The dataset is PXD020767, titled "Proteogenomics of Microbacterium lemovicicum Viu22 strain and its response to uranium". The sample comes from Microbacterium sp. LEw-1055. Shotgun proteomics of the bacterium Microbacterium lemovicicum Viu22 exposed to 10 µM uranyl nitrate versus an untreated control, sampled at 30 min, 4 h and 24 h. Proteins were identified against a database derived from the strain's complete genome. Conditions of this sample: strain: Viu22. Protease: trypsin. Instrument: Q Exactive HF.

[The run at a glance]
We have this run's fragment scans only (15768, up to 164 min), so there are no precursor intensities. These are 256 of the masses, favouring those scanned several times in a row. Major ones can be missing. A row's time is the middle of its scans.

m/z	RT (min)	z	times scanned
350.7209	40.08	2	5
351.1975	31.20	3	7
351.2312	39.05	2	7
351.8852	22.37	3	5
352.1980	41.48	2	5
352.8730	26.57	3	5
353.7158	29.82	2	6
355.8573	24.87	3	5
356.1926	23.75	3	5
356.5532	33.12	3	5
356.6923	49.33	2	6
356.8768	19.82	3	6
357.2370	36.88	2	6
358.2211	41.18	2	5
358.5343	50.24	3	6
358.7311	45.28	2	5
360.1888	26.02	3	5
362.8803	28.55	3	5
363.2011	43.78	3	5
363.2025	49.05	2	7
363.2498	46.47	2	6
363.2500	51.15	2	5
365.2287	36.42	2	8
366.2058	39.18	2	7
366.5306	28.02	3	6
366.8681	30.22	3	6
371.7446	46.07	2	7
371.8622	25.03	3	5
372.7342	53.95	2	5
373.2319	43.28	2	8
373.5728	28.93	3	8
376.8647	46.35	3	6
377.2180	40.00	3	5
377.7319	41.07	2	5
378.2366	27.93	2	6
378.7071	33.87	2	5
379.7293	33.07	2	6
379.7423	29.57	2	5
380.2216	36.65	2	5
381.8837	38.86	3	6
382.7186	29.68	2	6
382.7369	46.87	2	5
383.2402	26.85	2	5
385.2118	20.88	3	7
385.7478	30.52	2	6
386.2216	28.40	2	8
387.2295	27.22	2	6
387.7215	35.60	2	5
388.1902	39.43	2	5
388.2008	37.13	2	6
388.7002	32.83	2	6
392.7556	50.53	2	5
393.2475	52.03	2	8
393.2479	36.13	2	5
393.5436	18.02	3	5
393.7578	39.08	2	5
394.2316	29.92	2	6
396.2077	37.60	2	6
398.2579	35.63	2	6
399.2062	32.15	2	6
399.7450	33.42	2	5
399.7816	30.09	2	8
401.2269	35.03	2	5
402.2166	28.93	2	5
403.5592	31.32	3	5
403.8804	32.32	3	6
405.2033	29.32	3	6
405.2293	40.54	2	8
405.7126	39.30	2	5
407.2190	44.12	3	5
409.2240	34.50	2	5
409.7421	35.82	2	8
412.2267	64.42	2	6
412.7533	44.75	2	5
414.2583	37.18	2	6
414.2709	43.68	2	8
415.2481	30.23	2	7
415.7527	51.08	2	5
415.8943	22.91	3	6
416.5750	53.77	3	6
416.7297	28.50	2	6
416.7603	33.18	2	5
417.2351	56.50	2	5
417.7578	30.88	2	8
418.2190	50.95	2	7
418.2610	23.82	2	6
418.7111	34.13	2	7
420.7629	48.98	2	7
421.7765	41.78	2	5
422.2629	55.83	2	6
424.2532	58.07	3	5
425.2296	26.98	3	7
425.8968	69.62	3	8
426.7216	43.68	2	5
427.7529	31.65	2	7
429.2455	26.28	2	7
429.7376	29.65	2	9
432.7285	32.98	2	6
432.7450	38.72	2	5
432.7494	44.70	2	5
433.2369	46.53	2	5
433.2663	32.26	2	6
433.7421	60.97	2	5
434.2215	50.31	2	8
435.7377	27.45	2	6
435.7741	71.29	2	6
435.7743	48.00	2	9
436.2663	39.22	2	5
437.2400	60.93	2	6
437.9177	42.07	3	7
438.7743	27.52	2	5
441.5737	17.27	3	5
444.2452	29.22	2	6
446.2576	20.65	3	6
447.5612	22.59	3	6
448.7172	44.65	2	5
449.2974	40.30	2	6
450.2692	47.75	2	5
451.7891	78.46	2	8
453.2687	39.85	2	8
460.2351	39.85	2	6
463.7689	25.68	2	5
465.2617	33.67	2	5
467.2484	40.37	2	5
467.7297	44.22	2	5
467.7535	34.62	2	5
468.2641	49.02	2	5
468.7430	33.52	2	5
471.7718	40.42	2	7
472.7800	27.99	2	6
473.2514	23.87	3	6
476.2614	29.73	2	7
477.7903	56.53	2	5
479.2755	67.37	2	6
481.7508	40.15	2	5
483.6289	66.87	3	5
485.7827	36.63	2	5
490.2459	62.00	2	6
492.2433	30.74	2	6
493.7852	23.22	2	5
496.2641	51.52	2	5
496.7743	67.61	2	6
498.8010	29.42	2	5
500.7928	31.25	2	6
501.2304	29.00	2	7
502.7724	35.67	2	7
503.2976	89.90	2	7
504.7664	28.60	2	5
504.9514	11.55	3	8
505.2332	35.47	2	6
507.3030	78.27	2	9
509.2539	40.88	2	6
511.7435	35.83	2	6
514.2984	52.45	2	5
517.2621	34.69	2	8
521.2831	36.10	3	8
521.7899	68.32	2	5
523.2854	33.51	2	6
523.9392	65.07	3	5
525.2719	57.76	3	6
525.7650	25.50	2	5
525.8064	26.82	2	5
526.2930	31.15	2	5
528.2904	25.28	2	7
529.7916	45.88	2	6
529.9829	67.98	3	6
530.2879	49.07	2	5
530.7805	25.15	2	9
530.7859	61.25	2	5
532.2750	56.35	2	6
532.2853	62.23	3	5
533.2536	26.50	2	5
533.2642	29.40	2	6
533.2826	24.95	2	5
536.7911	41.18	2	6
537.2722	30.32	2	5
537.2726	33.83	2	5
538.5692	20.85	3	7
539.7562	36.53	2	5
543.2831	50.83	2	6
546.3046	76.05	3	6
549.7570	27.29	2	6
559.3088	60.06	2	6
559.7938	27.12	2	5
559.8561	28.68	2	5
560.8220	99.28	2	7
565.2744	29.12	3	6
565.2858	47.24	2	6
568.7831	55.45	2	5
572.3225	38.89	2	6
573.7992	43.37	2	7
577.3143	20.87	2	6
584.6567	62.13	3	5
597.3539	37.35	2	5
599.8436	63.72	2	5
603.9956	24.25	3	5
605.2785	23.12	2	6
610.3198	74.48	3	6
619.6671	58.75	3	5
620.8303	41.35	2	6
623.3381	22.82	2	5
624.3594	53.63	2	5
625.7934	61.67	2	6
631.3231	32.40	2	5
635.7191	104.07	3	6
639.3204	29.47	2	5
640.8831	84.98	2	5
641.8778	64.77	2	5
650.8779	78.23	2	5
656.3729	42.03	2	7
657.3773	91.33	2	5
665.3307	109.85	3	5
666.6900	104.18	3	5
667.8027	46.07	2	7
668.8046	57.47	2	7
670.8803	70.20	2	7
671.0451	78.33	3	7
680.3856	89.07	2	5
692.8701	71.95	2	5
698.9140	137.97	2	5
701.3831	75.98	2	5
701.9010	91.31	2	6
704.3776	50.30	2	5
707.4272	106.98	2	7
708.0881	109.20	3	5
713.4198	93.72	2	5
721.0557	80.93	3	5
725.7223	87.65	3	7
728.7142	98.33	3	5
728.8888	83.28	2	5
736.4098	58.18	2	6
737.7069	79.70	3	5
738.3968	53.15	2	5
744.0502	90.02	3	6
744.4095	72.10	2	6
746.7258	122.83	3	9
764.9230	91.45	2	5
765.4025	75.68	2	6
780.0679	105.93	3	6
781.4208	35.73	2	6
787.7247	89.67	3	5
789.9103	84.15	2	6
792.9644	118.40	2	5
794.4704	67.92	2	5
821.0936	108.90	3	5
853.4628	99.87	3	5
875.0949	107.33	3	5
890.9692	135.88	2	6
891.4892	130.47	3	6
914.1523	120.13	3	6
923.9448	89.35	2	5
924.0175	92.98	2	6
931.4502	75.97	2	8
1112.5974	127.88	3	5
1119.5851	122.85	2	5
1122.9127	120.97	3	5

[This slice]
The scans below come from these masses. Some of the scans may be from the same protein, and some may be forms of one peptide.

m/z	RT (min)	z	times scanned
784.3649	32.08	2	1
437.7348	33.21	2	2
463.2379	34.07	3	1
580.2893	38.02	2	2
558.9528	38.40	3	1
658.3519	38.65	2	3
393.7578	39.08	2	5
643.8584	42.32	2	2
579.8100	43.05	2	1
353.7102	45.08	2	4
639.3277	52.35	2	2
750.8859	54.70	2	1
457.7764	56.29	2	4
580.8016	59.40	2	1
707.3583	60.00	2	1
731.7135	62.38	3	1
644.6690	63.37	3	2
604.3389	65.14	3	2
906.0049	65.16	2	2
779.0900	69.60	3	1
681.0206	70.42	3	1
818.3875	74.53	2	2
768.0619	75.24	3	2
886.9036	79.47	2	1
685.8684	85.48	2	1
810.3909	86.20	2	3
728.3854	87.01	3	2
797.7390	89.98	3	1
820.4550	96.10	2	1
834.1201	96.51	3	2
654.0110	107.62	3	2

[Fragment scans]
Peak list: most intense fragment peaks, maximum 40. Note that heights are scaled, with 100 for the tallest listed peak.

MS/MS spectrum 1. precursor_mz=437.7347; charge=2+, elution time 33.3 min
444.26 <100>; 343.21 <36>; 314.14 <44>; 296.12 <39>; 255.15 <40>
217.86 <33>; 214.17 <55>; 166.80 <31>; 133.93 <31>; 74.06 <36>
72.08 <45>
Proposed sequence: [Acetyl]-STTVTAPR
How sure: 90%
Annotated peaks: [(72.08, "immonium V"), (74.06, "immonium T"), (255.15, "y2-NH3"), (314.14, "b3-H2O"), (343.21, "y3"), (444.26, "y4")]

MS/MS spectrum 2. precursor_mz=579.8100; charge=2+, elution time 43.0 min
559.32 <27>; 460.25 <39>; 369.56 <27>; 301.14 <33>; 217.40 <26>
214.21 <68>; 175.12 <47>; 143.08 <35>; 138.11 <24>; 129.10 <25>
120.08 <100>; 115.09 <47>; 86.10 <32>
Proposed sequence: AAASGELVAVDR
How sure: 90%
Annotated peaks: [(86.10, "immonium L/I"), (115.09, "a2"), (143.08, "b2"), (175.12, "y1"), (460.25, "y4"), (559.32, "y5")]

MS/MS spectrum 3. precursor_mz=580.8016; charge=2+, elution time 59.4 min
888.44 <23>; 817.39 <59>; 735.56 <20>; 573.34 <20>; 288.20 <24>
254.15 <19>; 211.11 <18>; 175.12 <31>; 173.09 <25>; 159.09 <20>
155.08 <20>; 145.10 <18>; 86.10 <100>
Proposed sequence: ATVADEVGELR picked at isotope +1
How sure: 99%
Annotated peaks: [(86.10, "immonium L/I"), (145.10, "a2"), (155.08, "b2-H2O"), (173.09, "b2"), (175.12, "y1"), (254.15, "b3-H2O"), (288.20, "y2"), (573.34, "y5"), (817.39, "y7"), (888.44, "y8")]

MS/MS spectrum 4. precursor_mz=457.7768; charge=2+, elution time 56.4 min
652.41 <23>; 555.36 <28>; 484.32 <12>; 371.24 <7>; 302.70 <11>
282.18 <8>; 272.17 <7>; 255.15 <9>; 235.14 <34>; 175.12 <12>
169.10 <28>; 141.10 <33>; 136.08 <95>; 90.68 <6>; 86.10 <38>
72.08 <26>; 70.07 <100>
Proposed sequence: VYPALVPR
How sure: 99%
Annotated peaks: [(70.07, "immonium P"), (72.08, "immonium V"), (86.10, "immonium L/I"), (136.08, "immonium Y"), (141.10, "internal PA-CO"), (169.10, "internal PA"), (175.12, "y1"), (235.14, "a2"), (255.15, "y2-NH3"), (272.17, "y2"), (282.18, "internal PAL"), (371.24, "y3"), (484.32, "y4"), (555.36, "y5"), (652.41, "y6")]

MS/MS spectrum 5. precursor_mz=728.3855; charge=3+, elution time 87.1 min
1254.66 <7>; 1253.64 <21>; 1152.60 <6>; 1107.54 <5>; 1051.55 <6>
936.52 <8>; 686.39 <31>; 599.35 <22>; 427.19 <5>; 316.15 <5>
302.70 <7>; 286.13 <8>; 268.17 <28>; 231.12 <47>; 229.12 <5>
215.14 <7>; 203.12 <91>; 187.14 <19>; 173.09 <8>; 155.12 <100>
Proposed sequence: VMATLLDSVTTDHISPAGNIK
How sure: 90%
Annotated peaks: [(173.09, "internal AT"), (187.14, "internal TL-CO"), (203.12, "a2"), (215.14, "internal TL"), (229.12, "internal LD"), (231.12, "b2"), (316.15, "internal LDS"), (599.35, "y6"), (686.39, "y7"), (936.52, "y9"), (1051.55, "y10"), (1152.60, "y11"), (1253.64, "y12")]

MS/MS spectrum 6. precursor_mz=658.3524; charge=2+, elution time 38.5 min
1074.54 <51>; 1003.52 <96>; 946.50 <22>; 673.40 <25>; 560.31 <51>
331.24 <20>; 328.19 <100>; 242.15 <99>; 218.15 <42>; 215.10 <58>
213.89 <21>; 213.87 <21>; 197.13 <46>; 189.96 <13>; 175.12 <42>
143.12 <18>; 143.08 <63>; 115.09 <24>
Proposed sequence: AAVAGGSELGTQVR
How sure: 99%
Annotated peaks: [(115.09, "a2"), (143.08, "b2"), (175.12, "y1"), (242.15, "b3"), (560.31, "y5"), (673.40, "y6"), (946.50, "y9"), (1003.52, "y10"), (1074.54, "y11")]

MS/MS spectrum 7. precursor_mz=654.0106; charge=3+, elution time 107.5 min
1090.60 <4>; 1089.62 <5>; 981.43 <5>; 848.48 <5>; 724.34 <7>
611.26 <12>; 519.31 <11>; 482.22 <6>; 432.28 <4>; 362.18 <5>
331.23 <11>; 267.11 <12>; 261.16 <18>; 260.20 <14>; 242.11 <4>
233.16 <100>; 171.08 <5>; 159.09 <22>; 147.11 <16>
Proposed sequence: FIASWHELQETVSTALK
How sure: 99%
Annotated peaks: [(147.11, "y1"), (159.09, "immonium W"), (233.16, "a2"), (260.20, "y2"), (261.16, "b2"), (267.11, "internal HE"), (331.23, "y3"), (432.28, "y4"), (482.22, "internal ASWH"), (519.31, "y5"), (848.48, "y8"), (1089.62, "y10")]

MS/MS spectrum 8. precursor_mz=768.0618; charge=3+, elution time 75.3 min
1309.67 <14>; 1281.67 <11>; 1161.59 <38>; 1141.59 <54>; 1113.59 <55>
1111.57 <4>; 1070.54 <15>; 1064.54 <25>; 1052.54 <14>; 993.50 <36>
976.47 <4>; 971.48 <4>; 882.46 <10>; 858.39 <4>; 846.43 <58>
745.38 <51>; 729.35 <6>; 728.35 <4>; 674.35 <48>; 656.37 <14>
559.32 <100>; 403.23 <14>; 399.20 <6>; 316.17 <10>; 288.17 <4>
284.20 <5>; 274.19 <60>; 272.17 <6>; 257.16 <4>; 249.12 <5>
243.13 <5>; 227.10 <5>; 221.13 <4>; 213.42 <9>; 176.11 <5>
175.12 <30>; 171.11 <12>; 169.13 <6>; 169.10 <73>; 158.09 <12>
Proposed sequence: GLLESRPETSAPAFTADGVEVR
How sure: 99%
Annotated peaks: [(158.09, "y1-NH3"), (169.10, "internal AP"), (171.11, "b2"), (175.12, "y1"), (221.13, "internal FT-CO"), (227.10, "internal PE"), (243.13, "internal LE"), (249.12, "internal FT"), (257.16, "y2-NH3"), (274.19, "y2"), (284.20, "b3"), (316.17, "internal PAF"), (403.23, "y3"), (559.32, "y5"), (656.37, "b6"), (674.35, "y6"), (728.35, "y7-NH3"), (745.38, "y7"), (846.43, "y8"), (882.46, "b8"), (976.47, "y9-NH3"), (993.50, "y9"), (1052.54, "b10-H2O"), (1064.54, "y10"), (1070.54, "b10"), (1113.59, "a11"), (1141.59, "b11"), (1161.59, "y11"), (1281.67, "a13"), (1309.67, "b13")]

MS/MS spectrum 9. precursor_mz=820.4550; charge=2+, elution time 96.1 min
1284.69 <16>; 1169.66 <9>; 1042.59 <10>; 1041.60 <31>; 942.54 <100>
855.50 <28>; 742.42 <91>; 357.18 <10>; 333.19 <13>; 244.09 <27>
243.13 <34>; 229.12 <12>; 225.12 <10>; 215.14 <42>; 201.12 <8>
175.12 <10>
Proposed sequence: ELLDQVSLPQALASR
How sure: 99%
Annotated peaks: [(175.12, "y1"), (201.12, "internal SL"), (215.14, "a2"), (225.12, "b2-H2O"), (229.12, "internal LD"), (243.13, "b2"), (244.09, "internal DQ"), (333.19, "y3"), (357.18, "internal LDQ"), (742.42, "y7"), (855.50, "y8"), (942.54, "y9"), (1041.60, "y10"), (1169.66, "y11"), (1284.69, "y12")]

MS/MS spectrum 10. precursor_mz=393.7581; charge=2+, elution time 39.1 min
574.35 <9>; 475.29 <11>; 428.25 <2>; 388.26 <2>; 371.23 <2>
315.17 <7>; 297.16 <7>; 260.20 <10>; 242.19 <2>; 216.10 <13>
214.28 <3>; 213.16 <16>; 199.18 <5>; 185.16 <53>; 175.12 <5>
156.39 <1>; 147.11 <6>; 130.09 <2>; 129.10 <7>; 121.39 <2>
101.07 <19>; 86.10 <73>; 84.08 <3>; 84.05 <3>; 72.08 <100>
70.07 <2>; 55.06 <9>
Proposed sequence: VLVSQLK
How sure: 99%
Annotated peaks: [(72.08, "immonium V"), (84.05, "immonium Q-NH3"), (84.08, "immonium K-NH3"), (86.10, "immonium L/I"), (101.07, "immonium Q"), (129.10, "y1-H2O"), (130.09, "y1-NH3"), (147.11, "y1"), (185.16, "a2"), (213.16, "b2"), (216.10, "internal SQ"), (242.19, "y2-H2O"), (260.20, "y2"), (297.16, "internal VSQ-H2O"), (315.17, "internal VSQ"), (371.23, "y3-NH3"), (388.26, "y3"), (428.25, "internal LVSQ"), (475.29, "y4"), (574.35, "y5")]

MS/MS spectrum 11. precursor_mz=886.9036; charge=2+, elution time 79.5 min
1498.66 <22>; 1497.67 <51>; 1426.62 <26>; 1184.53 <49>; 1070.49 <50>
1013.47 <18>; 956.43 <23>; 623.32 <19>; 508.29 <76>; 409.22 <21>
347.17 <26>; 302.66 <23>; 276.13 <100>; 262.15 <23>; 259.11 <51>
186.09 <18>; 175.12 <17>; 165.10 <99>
Proposed sequence: FQAGGQNGGGFEDVFSR
How sure: 99%
Annotated peaks: [(175.12, "y1"), (186.09, "internal GQ"), (259.11, "b2-NH3"), (262.15, "y2"), (276.13, "b2"), (347.17, "b3"), (409.22, "y3"), (508.29, "y4"), (623.32, "y5"), (956.43, "y8"), (1013.47, "y9"), (1070.49, "y10"), (1184.53, "y11"), (1426.62, "y14"), (1497.67, "y15")]

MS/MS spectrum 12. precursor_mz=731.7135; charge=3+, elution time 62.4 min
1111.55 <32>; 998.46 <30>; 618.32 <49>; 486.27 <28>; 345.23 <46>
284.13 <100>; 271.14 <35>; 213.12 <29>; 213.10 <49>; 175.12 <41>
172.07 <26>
Proposed sequence: SKGNVVTPADILDQHGTDAVR
How sure: 90%
Annotated peaks: [(172.07, "internal GN"), (175.12, "y1"), (271.14, "internal GNV"), (284.13, "internal PAD"), (345.23, "y3"), (486.27, "b5"), (618.32, "y6"), (998.46, "y9"), (1111.55, "y10")]

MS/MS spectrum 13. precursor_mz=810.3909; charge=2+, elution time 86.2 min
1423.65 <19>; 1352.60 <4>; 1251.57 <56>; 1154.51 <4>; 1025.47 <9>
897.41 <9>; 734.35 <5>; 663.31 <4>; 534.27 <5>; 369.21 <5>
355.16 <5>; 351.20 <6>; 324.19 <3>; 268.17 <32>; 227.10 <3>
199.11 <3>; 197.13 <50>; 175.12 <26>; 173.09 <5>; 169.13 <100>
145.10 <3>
Proposed sequence: PVATPEQYAEMLDR
How sure: 99%
From: Fructose-bisphosphate aldolase (DC432_14190, A0A2T7VZ65, Microbacterium testaceum)
Annotated peaks: [(145.10, "internal AT-CO"), (169.13, "a2"), (173.09, "internal AT"), (175.12, "y1"), (197.13, "b2"), (199.11, "internal TP"), (227.10, "internal PE"), (268.17, "b3"), (351.20, "b4-H2O"), (355.16, "internal PEQ"), (369.21, "b4"), (534.27, "y4"), (663.31, "y5"), (734.35, "y6"), (897.41, "y7"), (1025.47, "y8"), (1154.51, "y9"), (1251.57, "y10"), (1352.60, "y11"), (1423.65, "y12")]

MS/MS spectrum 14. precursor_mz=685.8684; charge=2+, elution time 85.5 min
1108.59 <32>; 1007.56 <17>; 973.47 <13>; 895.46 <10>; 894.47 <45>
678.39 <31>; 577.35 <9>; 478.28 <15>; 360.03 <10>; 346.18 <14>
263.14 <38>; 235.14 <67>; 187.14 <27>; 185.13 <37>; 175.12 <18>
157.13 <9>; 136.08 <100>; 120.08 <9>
Proposed sequence: VYTLTDTVGFVR
How sure: 99%
From: GTPase HflX (hflX, A0A4Y3QKH4, Microbacterium testaceum)
Annotated peaks: [(120.08, "immonium F"), (136.08, "immonium Y"), (175.12, "y1"), (235.14, "a2"), (263.14, "b2"), (346.18, "b3-H2O"), (478.28, "y4"), (577.35, "y5"), (678.39, "y6"), (894.47, "y8"), (1007.56, "y9"), (1108.59, "y10")]

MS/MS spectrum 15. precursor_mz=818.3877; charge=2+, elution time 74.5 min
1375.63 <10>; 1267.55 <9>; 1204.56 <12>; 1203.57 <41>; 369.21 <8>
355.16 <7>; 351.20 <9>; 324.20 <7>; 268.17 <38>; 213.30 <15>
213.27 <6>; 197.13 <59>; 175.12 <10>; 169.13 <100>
Relative to scan 13, this peptide measures about 15.99 Da heavier. Shared peaks include that scan's b2, b3, b4 and y1. Shifted by that mass: that scan's y10 to 1267.55.
Proposed sequence: PVATPEQYAEM[Oxidation]LDR
How sure: 90%
From: Fructose-bisphosphate aldolase (DC432_14190, A0A2T7VZ65, Microbacterium testaceum)
Annotated peaks: [(169.13, "a2"), (175.12, "y1"), (197.13, "b2"), (268.17, "b3"), (351.20, "b4-H2O"), (355.16, "internal PEQ"), (369.21, "b4"), (1267.55, "y10")]

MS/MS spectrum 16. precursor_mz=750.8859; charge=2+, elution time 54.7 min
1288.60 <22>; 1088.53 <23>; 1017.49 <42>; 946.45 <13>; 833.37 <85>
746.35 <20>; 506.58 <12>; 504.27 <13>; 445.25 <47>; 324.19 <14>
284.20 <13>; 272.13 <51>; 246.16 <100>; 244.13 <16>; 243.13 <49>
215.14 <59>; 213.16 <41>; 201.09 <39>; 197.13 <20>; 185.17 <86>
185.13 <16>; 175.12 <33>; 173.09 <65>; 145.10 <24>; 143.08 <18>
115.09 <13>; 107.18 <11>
Proposed sequence: VIAEAALSADDAAGAR
How sure: 99%
Annotated peaks: [(115.09, "internal AA-CO"), (143.08, "internal AA"), (173.09, "internal AE-CO"), (175.12, "y1"), (185.13, "internal IA"), (185.17, "a2"), (201.09, "internal AE"), (213.16, "b2"), (246.16, "y2"), (272.13, "internal AEA"), (284.20, "b3"), (445.25, "y5"), (746.35, "y8"), (833.37, "y9"), (946.45, "y10"), (1017.49, "y11"), (1088.53, "y12"), (1288.60, "y14")]

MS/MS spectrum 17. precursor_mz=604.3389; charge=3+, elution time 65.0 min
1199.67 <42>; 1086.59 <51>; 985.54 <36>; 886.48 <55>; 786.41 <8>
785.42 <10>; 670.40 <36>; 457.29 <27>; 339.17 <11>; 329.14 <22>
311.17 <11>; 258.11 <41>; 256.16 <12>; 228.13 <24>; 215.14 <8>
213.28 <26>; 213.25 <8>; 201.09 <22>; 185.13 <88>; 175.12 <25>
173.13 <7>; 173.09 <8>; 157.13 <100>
Proposed sequence: LAAEGAVLTVTDVNPGKR
How sure: 99%
Annotated peaks: [(157.13, "a2"), (173.09, "internal AE-CO"), (175.12, "y1"), (185.13, "b2"), (201.09, "internal AE"), (215.14, "internal LT"), (228.13, "internal GAV"), (256.16, "b3"), (258.11, "internal AEG"), (311.17, "internal VNP"), (329.14, "internal DVN"), (457.29, "y4"), (670.40, "y6"), (785.42, "y7"), (886.48, "y8"), (985.54, "y9"), (1086.59, "y10"), (1199.67, "y11")]

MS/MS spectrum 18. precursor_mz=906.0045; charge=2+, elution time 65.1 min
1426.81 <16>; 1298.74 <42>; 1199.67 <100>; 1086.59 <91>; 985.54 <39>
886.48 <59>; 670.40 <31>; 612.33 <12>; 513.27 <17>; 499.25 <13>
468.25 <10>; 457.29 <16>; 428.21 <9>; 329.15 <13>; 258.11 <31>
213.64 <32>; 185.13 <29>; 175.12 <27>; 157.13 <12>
The same neutral mass as scan 17, at another charge and at about the same time. Shared peaks include scan 17's b2, y1, y4, y6, y8, y9, y10 and y11.
Proposed sequence: LAAEGAVLTVTDVNPGKR
How sure: 99%
Annotated peaks: [(157.13, "a2"), (175.12, "y1"), (185.13, "b2"), (258.11, "internal AEG"), (329.15, "internal DVN"), (457.29, "y4"), (513.27, "b6"), (612.33, "b7"), (670.40, "y6"), (886.48, "y8"), (985.54, "y9"), (1086.59, "y10"), (1199.67, "y11"), (1298.74, "y12"), (1426.81, "y14")]

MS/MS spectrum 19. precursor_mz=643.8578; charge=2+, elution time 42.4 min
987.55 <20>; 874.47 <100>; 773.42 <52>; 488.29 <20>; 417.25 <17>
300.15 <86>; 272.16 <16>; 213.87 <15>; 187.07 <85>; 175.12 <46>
Proposed sequence: DALLTEGVAGGKR
How sure: 99%
Annotated peaks: [(175.12, "y1"), (187.07, "b2"), (272.16, "a3"), (300.15, "b3"), (417.25, "y4"), (488.29, "y5"), (773.42, "y8"), (874.47, "y9"), (987.55, "y10")]

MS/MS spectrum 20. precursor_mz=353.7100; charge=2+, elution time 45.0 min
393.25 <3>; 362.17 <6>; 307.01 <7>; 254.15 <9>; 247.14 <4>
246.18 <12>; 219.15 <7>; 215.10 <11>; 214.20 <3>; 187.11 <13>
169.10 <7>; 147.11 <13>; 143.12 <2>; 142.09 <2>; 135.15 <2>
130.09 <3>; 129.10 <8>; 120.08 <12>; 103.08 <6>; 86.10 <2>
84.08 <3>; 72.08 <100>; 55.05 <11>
Proposed sequence: no confident match

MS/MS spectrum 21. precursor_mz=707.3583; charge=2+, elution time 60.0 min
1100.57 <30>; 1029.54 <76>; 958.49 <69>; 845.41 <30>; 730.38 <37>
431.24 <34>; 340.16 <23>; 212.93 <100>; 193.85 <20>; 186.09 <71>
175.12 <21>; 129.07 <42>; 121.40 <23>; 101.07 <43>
Proposed sequence: GAGQAALDALDQQR
How sure: 99%
Annotated peaks: [(101.07, "a2"), (129.07, "b2"), (175.12, "y1"), (186.09, "b3"), (431.24, "y3"), (730.38, "y6"), (845.41, "y7"), (958.49, "y8"), (1029.54, "y9"), (1100.57, "y10")]

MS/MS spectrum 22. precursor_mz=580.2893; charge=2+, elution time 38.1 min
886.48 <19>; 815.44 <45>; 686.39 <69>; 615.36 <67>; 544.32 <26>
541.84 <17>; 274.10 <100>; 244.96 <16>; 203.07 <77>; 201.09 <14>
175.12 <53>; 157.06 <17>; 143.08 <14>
Proposed sequence: SDAAEAAAQAVR
How sure: 99%
Annotated peaks: [(143.08, "internal AA"), (175.12, "y1"), (201.09, "internal AE"), (203.07, "b2"), (274.10, "b3"), (544.32, "y5"), (615.36, "y6"), (686.39, "y7"), (815.44, "y8"), (886.48, "y9")]

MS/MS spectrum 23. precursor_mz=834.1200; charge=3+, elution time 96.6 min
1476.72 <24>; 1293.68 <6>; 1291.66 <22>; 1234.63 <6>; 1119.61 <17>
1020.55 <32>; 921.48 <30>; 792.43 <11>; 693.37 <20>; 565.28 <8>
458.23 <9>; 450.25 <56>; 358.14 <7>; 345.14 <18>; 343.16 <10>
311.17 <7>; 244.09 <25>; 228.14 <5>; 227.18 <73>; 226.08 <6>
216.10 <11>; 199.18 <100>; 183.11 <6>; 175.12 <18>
Proposed sequence: LILTNEVAGLGGAGDVVEVKDGFAR
How sure: 99%
Annotated peaks: [(175.12, "y1"), (199.18, "a2"), (216.10, "internal TN"), (226.08, "internal NE-H2O"), (227.18, "b2"), (244.09, "internal NE"), (343.16, "internal NEV"), (345.14, "internal TNE"), (450.25, "y4"), (565.28, "y5"), (693.37, "y6"), (792.43, "y7"), (921.48, "y8"), (1020.55, "y9"), (1119.61, "y10"), (1234.63, "y11"), (1291.66, "y12"), (1476.72, "y15")]

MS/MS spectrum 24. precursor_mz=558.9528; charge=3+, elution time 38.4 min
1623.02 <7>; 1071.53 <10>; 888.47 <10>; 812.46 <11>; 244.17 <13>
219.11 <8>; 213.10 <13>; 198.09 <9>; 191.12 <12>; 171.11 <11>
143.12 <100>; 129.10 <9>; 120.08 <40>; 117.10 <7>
Proposed sequence: GIGSAFAGSDGPSQAKPK
How sure: 60%
Annotated peaks: [(120.08, "immonium F"), (129.10, "y1-H2O"), (143.12, "a2"), (171.11, "b2"), (191.12, "internal AF-CO"), (219.11, "internal AF"), (244.17, "y2"), (812.46, "y8"), (1071.53, "y11")]

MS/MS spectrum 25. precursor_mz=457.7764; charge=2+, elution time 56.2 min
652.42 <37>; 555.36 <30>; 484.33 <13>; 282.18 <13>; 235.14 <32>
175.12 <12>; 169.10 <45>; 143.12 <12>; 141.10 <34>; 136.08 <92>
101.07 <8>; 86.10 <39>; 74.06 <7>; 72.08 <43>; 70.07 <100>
The same precursor as scan 4 and at about the same time. Shared peaks include scan 4's y1, y4, y5 and y6.
Proposed sequence: VYPALVPR
How sure: 99%
Annotated peaks: [(70.07, "immonium P"), (72.08, "immonium V"), (86.10, "immonium L/I"), (136.08, "immonium Y"), (141.10, "internal PA-CO"), (169.10, "internal PA"), (175.12, "y1"), (235.14, "a2"), (282.18, "internal PAL"), (484.33, "y4"), (555.36, "y5"), (652.42, "y6")]

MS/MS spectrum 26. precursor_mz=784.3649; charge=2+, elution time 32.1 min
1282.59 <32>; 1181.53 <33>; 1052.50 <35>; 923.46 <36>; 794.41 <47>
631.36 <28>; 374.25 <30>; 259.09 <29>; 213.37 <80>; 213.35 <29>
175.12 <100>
Proposed sequence: GDITEEEYEQAKR
How sure: 99%
Annotated peaks: [(175.12, "y1"), (259.09, "internal EE"), (374.25, "y3"), (631.36, "y5"), (794.41, "y6"), (923.46, "y7"), (1052.50, "y8"), (1181.53, "y9"), (1282.59, "y10")]

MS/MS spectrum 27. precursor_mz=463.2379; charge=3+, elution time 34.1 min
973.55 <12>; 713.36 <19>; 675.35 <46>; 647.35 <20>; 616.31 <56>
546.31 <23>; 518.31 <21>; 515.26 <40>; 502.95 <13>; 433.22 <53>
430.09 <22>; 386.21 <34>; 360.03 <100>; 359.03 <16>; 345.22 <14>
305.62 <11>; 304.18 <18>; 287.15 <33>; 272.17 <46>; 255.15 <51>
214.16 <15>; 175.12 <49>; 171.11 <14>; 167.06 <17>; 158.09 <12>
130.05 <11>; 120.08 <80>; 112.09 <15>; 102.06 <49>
Proposed sequence: FRELEPTENPR
How sure: 99%
Annotated peaks: [(102.06, "immonium E"), (112.09, "immonium R-NH3"), (120.08, "immonium F"), (158.09, "y1-NH3"), (175.12, "y1"), (255.15, "y2-NH3"), (272.17, "y2"), (287.15, "b2-NH3"), (304.18, "b2"), (386.21, "y3"), (433.22, "b3"), (515.26, "y4"), (518.31, "a4"), (546.31, "b4"), (616.31, "y5"), (647.35, "a5"), (675.35, "b5"), (713.36, "y6")]

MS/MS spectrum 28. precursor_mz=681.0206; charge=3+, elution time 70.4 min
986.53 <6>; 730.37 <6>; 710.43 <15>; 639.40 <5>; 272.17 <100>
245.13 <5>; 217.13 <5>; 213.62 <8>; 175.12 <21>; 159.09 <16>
Proposed sequence: RIGQIAAFEADGSLQPDPR
How sure: 90%
Annotated peaks: [(175.12, "y1"), (272.17, "y2"), (639.40, "b6"), (710.43, "b7"), (986.53, "b9")]

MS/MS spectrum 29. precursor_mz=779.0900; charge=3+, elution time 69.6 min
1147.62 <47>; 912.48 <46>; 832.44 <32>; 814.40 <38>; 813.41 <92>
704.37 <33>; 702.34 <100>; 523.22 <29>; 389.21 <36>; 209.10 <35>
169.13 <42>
Proposed sequence: HAEGQPVLVGTVSVEKSELLSR
How sure: 60%
Annotated peaks: [(209.10, "b2"), (523.22, "b5"), (832.44, "b8"), (1147.62, "y10")]
Probable second peptide in the scan: TAGKDPATAVVVYMGGDPTDGNAK, 3+, precursor 779.05. Ions: y4 389.21, y7 702.34, b9 813.41, b10 912.48

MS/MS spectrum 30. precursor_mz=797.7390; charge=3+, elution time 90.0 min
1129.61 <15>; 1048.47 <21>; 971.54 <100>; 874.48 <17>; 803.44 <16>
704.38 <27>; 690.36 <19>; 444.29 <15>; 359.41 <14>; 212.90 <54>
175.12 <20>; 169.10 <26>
Proposed sequence: YRDALAAGDDTLGTPAVMEAVVR
How sure: 90%
Annotated peaks: [(169.10, "internal PA"), (175.12, "y1"), (444.29, "y4"), (690.36, "b6"), (704.38, "y6"), (803.44, "y7"), (874.48, "y8"), (971.54, "y9"), (1048.47, "b10"), (1129.61, "y11")]

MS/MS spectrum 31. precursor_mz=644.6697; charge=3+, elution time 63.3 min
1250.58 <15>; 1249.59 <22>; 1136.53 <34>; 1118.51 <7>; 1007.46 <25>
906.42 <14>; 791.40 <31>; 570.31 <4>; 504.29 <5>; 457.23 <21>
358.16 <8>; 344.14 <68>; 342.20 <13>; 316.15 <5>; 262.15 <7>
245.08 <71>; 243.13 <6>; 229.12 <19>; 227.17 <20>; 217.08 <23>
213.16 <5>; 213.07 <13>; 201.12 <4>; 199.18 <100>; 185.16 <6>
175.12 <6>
Proposed sequence: IIDEVLIETDGTENKSR
How sure: 99%
Annotated peaks: [(175.12, "y1"), (185.16, "internal VL-CO"), (199.18, "a2"), (201.12, "internal ID-CO"), (213.16, "internal VL"), (217.08, "internal TD"), (227.17, "b2"), (229.12, "internal ID"), (243.13, "internal IE"), (245.08, "internal DE"), (262.15, "y2"), (342.20, "b3"), (344.14, "internal DEV"), (358.16, "internal IDE"), (457.23, "internal IDEV"), (504.29, "y4"), (570.31, "b5"), (791.40, "y7"), (906.42, "y8"), (1007.46, "y9"), (1118.51, "y10-H2O"), (1136.53, "y10"), (1249.59, "y11")]

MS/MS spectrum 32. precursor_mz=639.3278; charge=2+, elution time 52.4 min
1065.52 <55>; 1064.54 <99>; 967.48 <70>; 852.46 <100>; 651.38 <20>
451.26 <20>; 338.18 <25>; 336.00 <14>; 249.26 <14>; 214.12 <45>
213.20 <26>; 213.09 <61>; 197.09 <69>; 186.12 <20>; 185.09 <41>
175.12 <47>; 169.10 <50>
Proposed sequence: VNPDSNSLLYR
How sure: 99%
Annotated peaks: [(175.12, "y1"), (185.09, "internal PD-CO"), (186.12, "a2"), (197.09, "b2-NH3"), (213.09, "internal PD"), (214.12, "b2"), (338.18, "y2"), (451.26, "y3"), (651.38, "y5"), (852.46, "y7"), (967.48, "y8"), (1064.54, "y9")]

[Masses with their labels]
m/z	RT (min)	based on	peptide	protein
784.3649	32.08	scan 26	GDITEEEYEQAKR	-
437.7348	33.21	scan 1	[Acetyl]-STTVTAPR	-
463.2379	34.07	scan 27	FRELEPTENPR	-
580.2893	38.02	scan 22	SDAAEAAAQAVR	-
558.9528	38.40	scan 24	GIGSAFAGSDGPSQAKPK (uncertain)	-
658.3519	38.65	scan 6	AAVAGGSELGTQVR	-
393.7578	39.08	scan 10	VLVSQLK	-
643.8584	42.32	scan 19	DALLTEGVAGGKR	-
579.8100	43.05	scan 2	AAASGELVAVDR	-
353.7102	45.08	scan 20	no label	-
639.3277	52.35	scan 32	VNPDSNSLLYR	-
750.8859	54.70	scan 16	VIAEAALSADDAAGAR	-
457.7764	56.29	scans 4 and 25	VYPALVPR	-
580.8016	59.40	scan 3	ATVADEVGELR picked at isotope +1	-
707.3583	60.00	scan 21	GAGQAALDALDQQR	-
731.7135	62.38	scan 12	SKGNVVTPADILDQHGTDAVR	-
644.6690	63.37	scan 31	IIDEVLIETDGTENKSR	-
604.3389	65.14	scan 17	LAAEGAVLTVTDVNPGKR	-
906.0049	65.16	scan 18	LAAEGAVLTVTDVNPGKR	-
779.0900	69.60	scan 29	HAEGQPVLVGTVSVEKSELLSR (uncertain)	-
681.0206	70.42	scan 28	RIGQIAAFEADGSLQPDPR	-
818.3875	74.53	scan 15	PVATPEQYAEM[Oxidation]LDR	Fructose-bisphosphate aldolase (A0A2T7VZ65)
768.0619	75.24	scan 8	GLLESRPETSAPAFTADGVEVR	-
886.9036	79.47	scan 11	FQAGGQNGGGFEDVFSR	-
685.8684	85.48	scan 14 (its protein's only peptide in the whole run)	VYTLTDTVGFVR	hflX (rests on one peptide)
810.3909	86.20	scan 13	PVATPEQYAEMLDR	Fructose-bisphosphate aldolase (A0A2T7VZ65)
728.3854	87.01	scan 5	VMATLLDSVTTDHISPAGNIK	-
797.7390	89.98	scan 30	YRDALAAGDDTLGTPAVMEAVVR	-
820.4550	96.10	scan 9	ELLDQVSLPQALASR	-
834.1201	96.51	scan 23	LILTNEVAGLGGAGDVVEVKDGFAR	-
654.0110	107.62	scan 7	FIASWHELQETVSTALK	-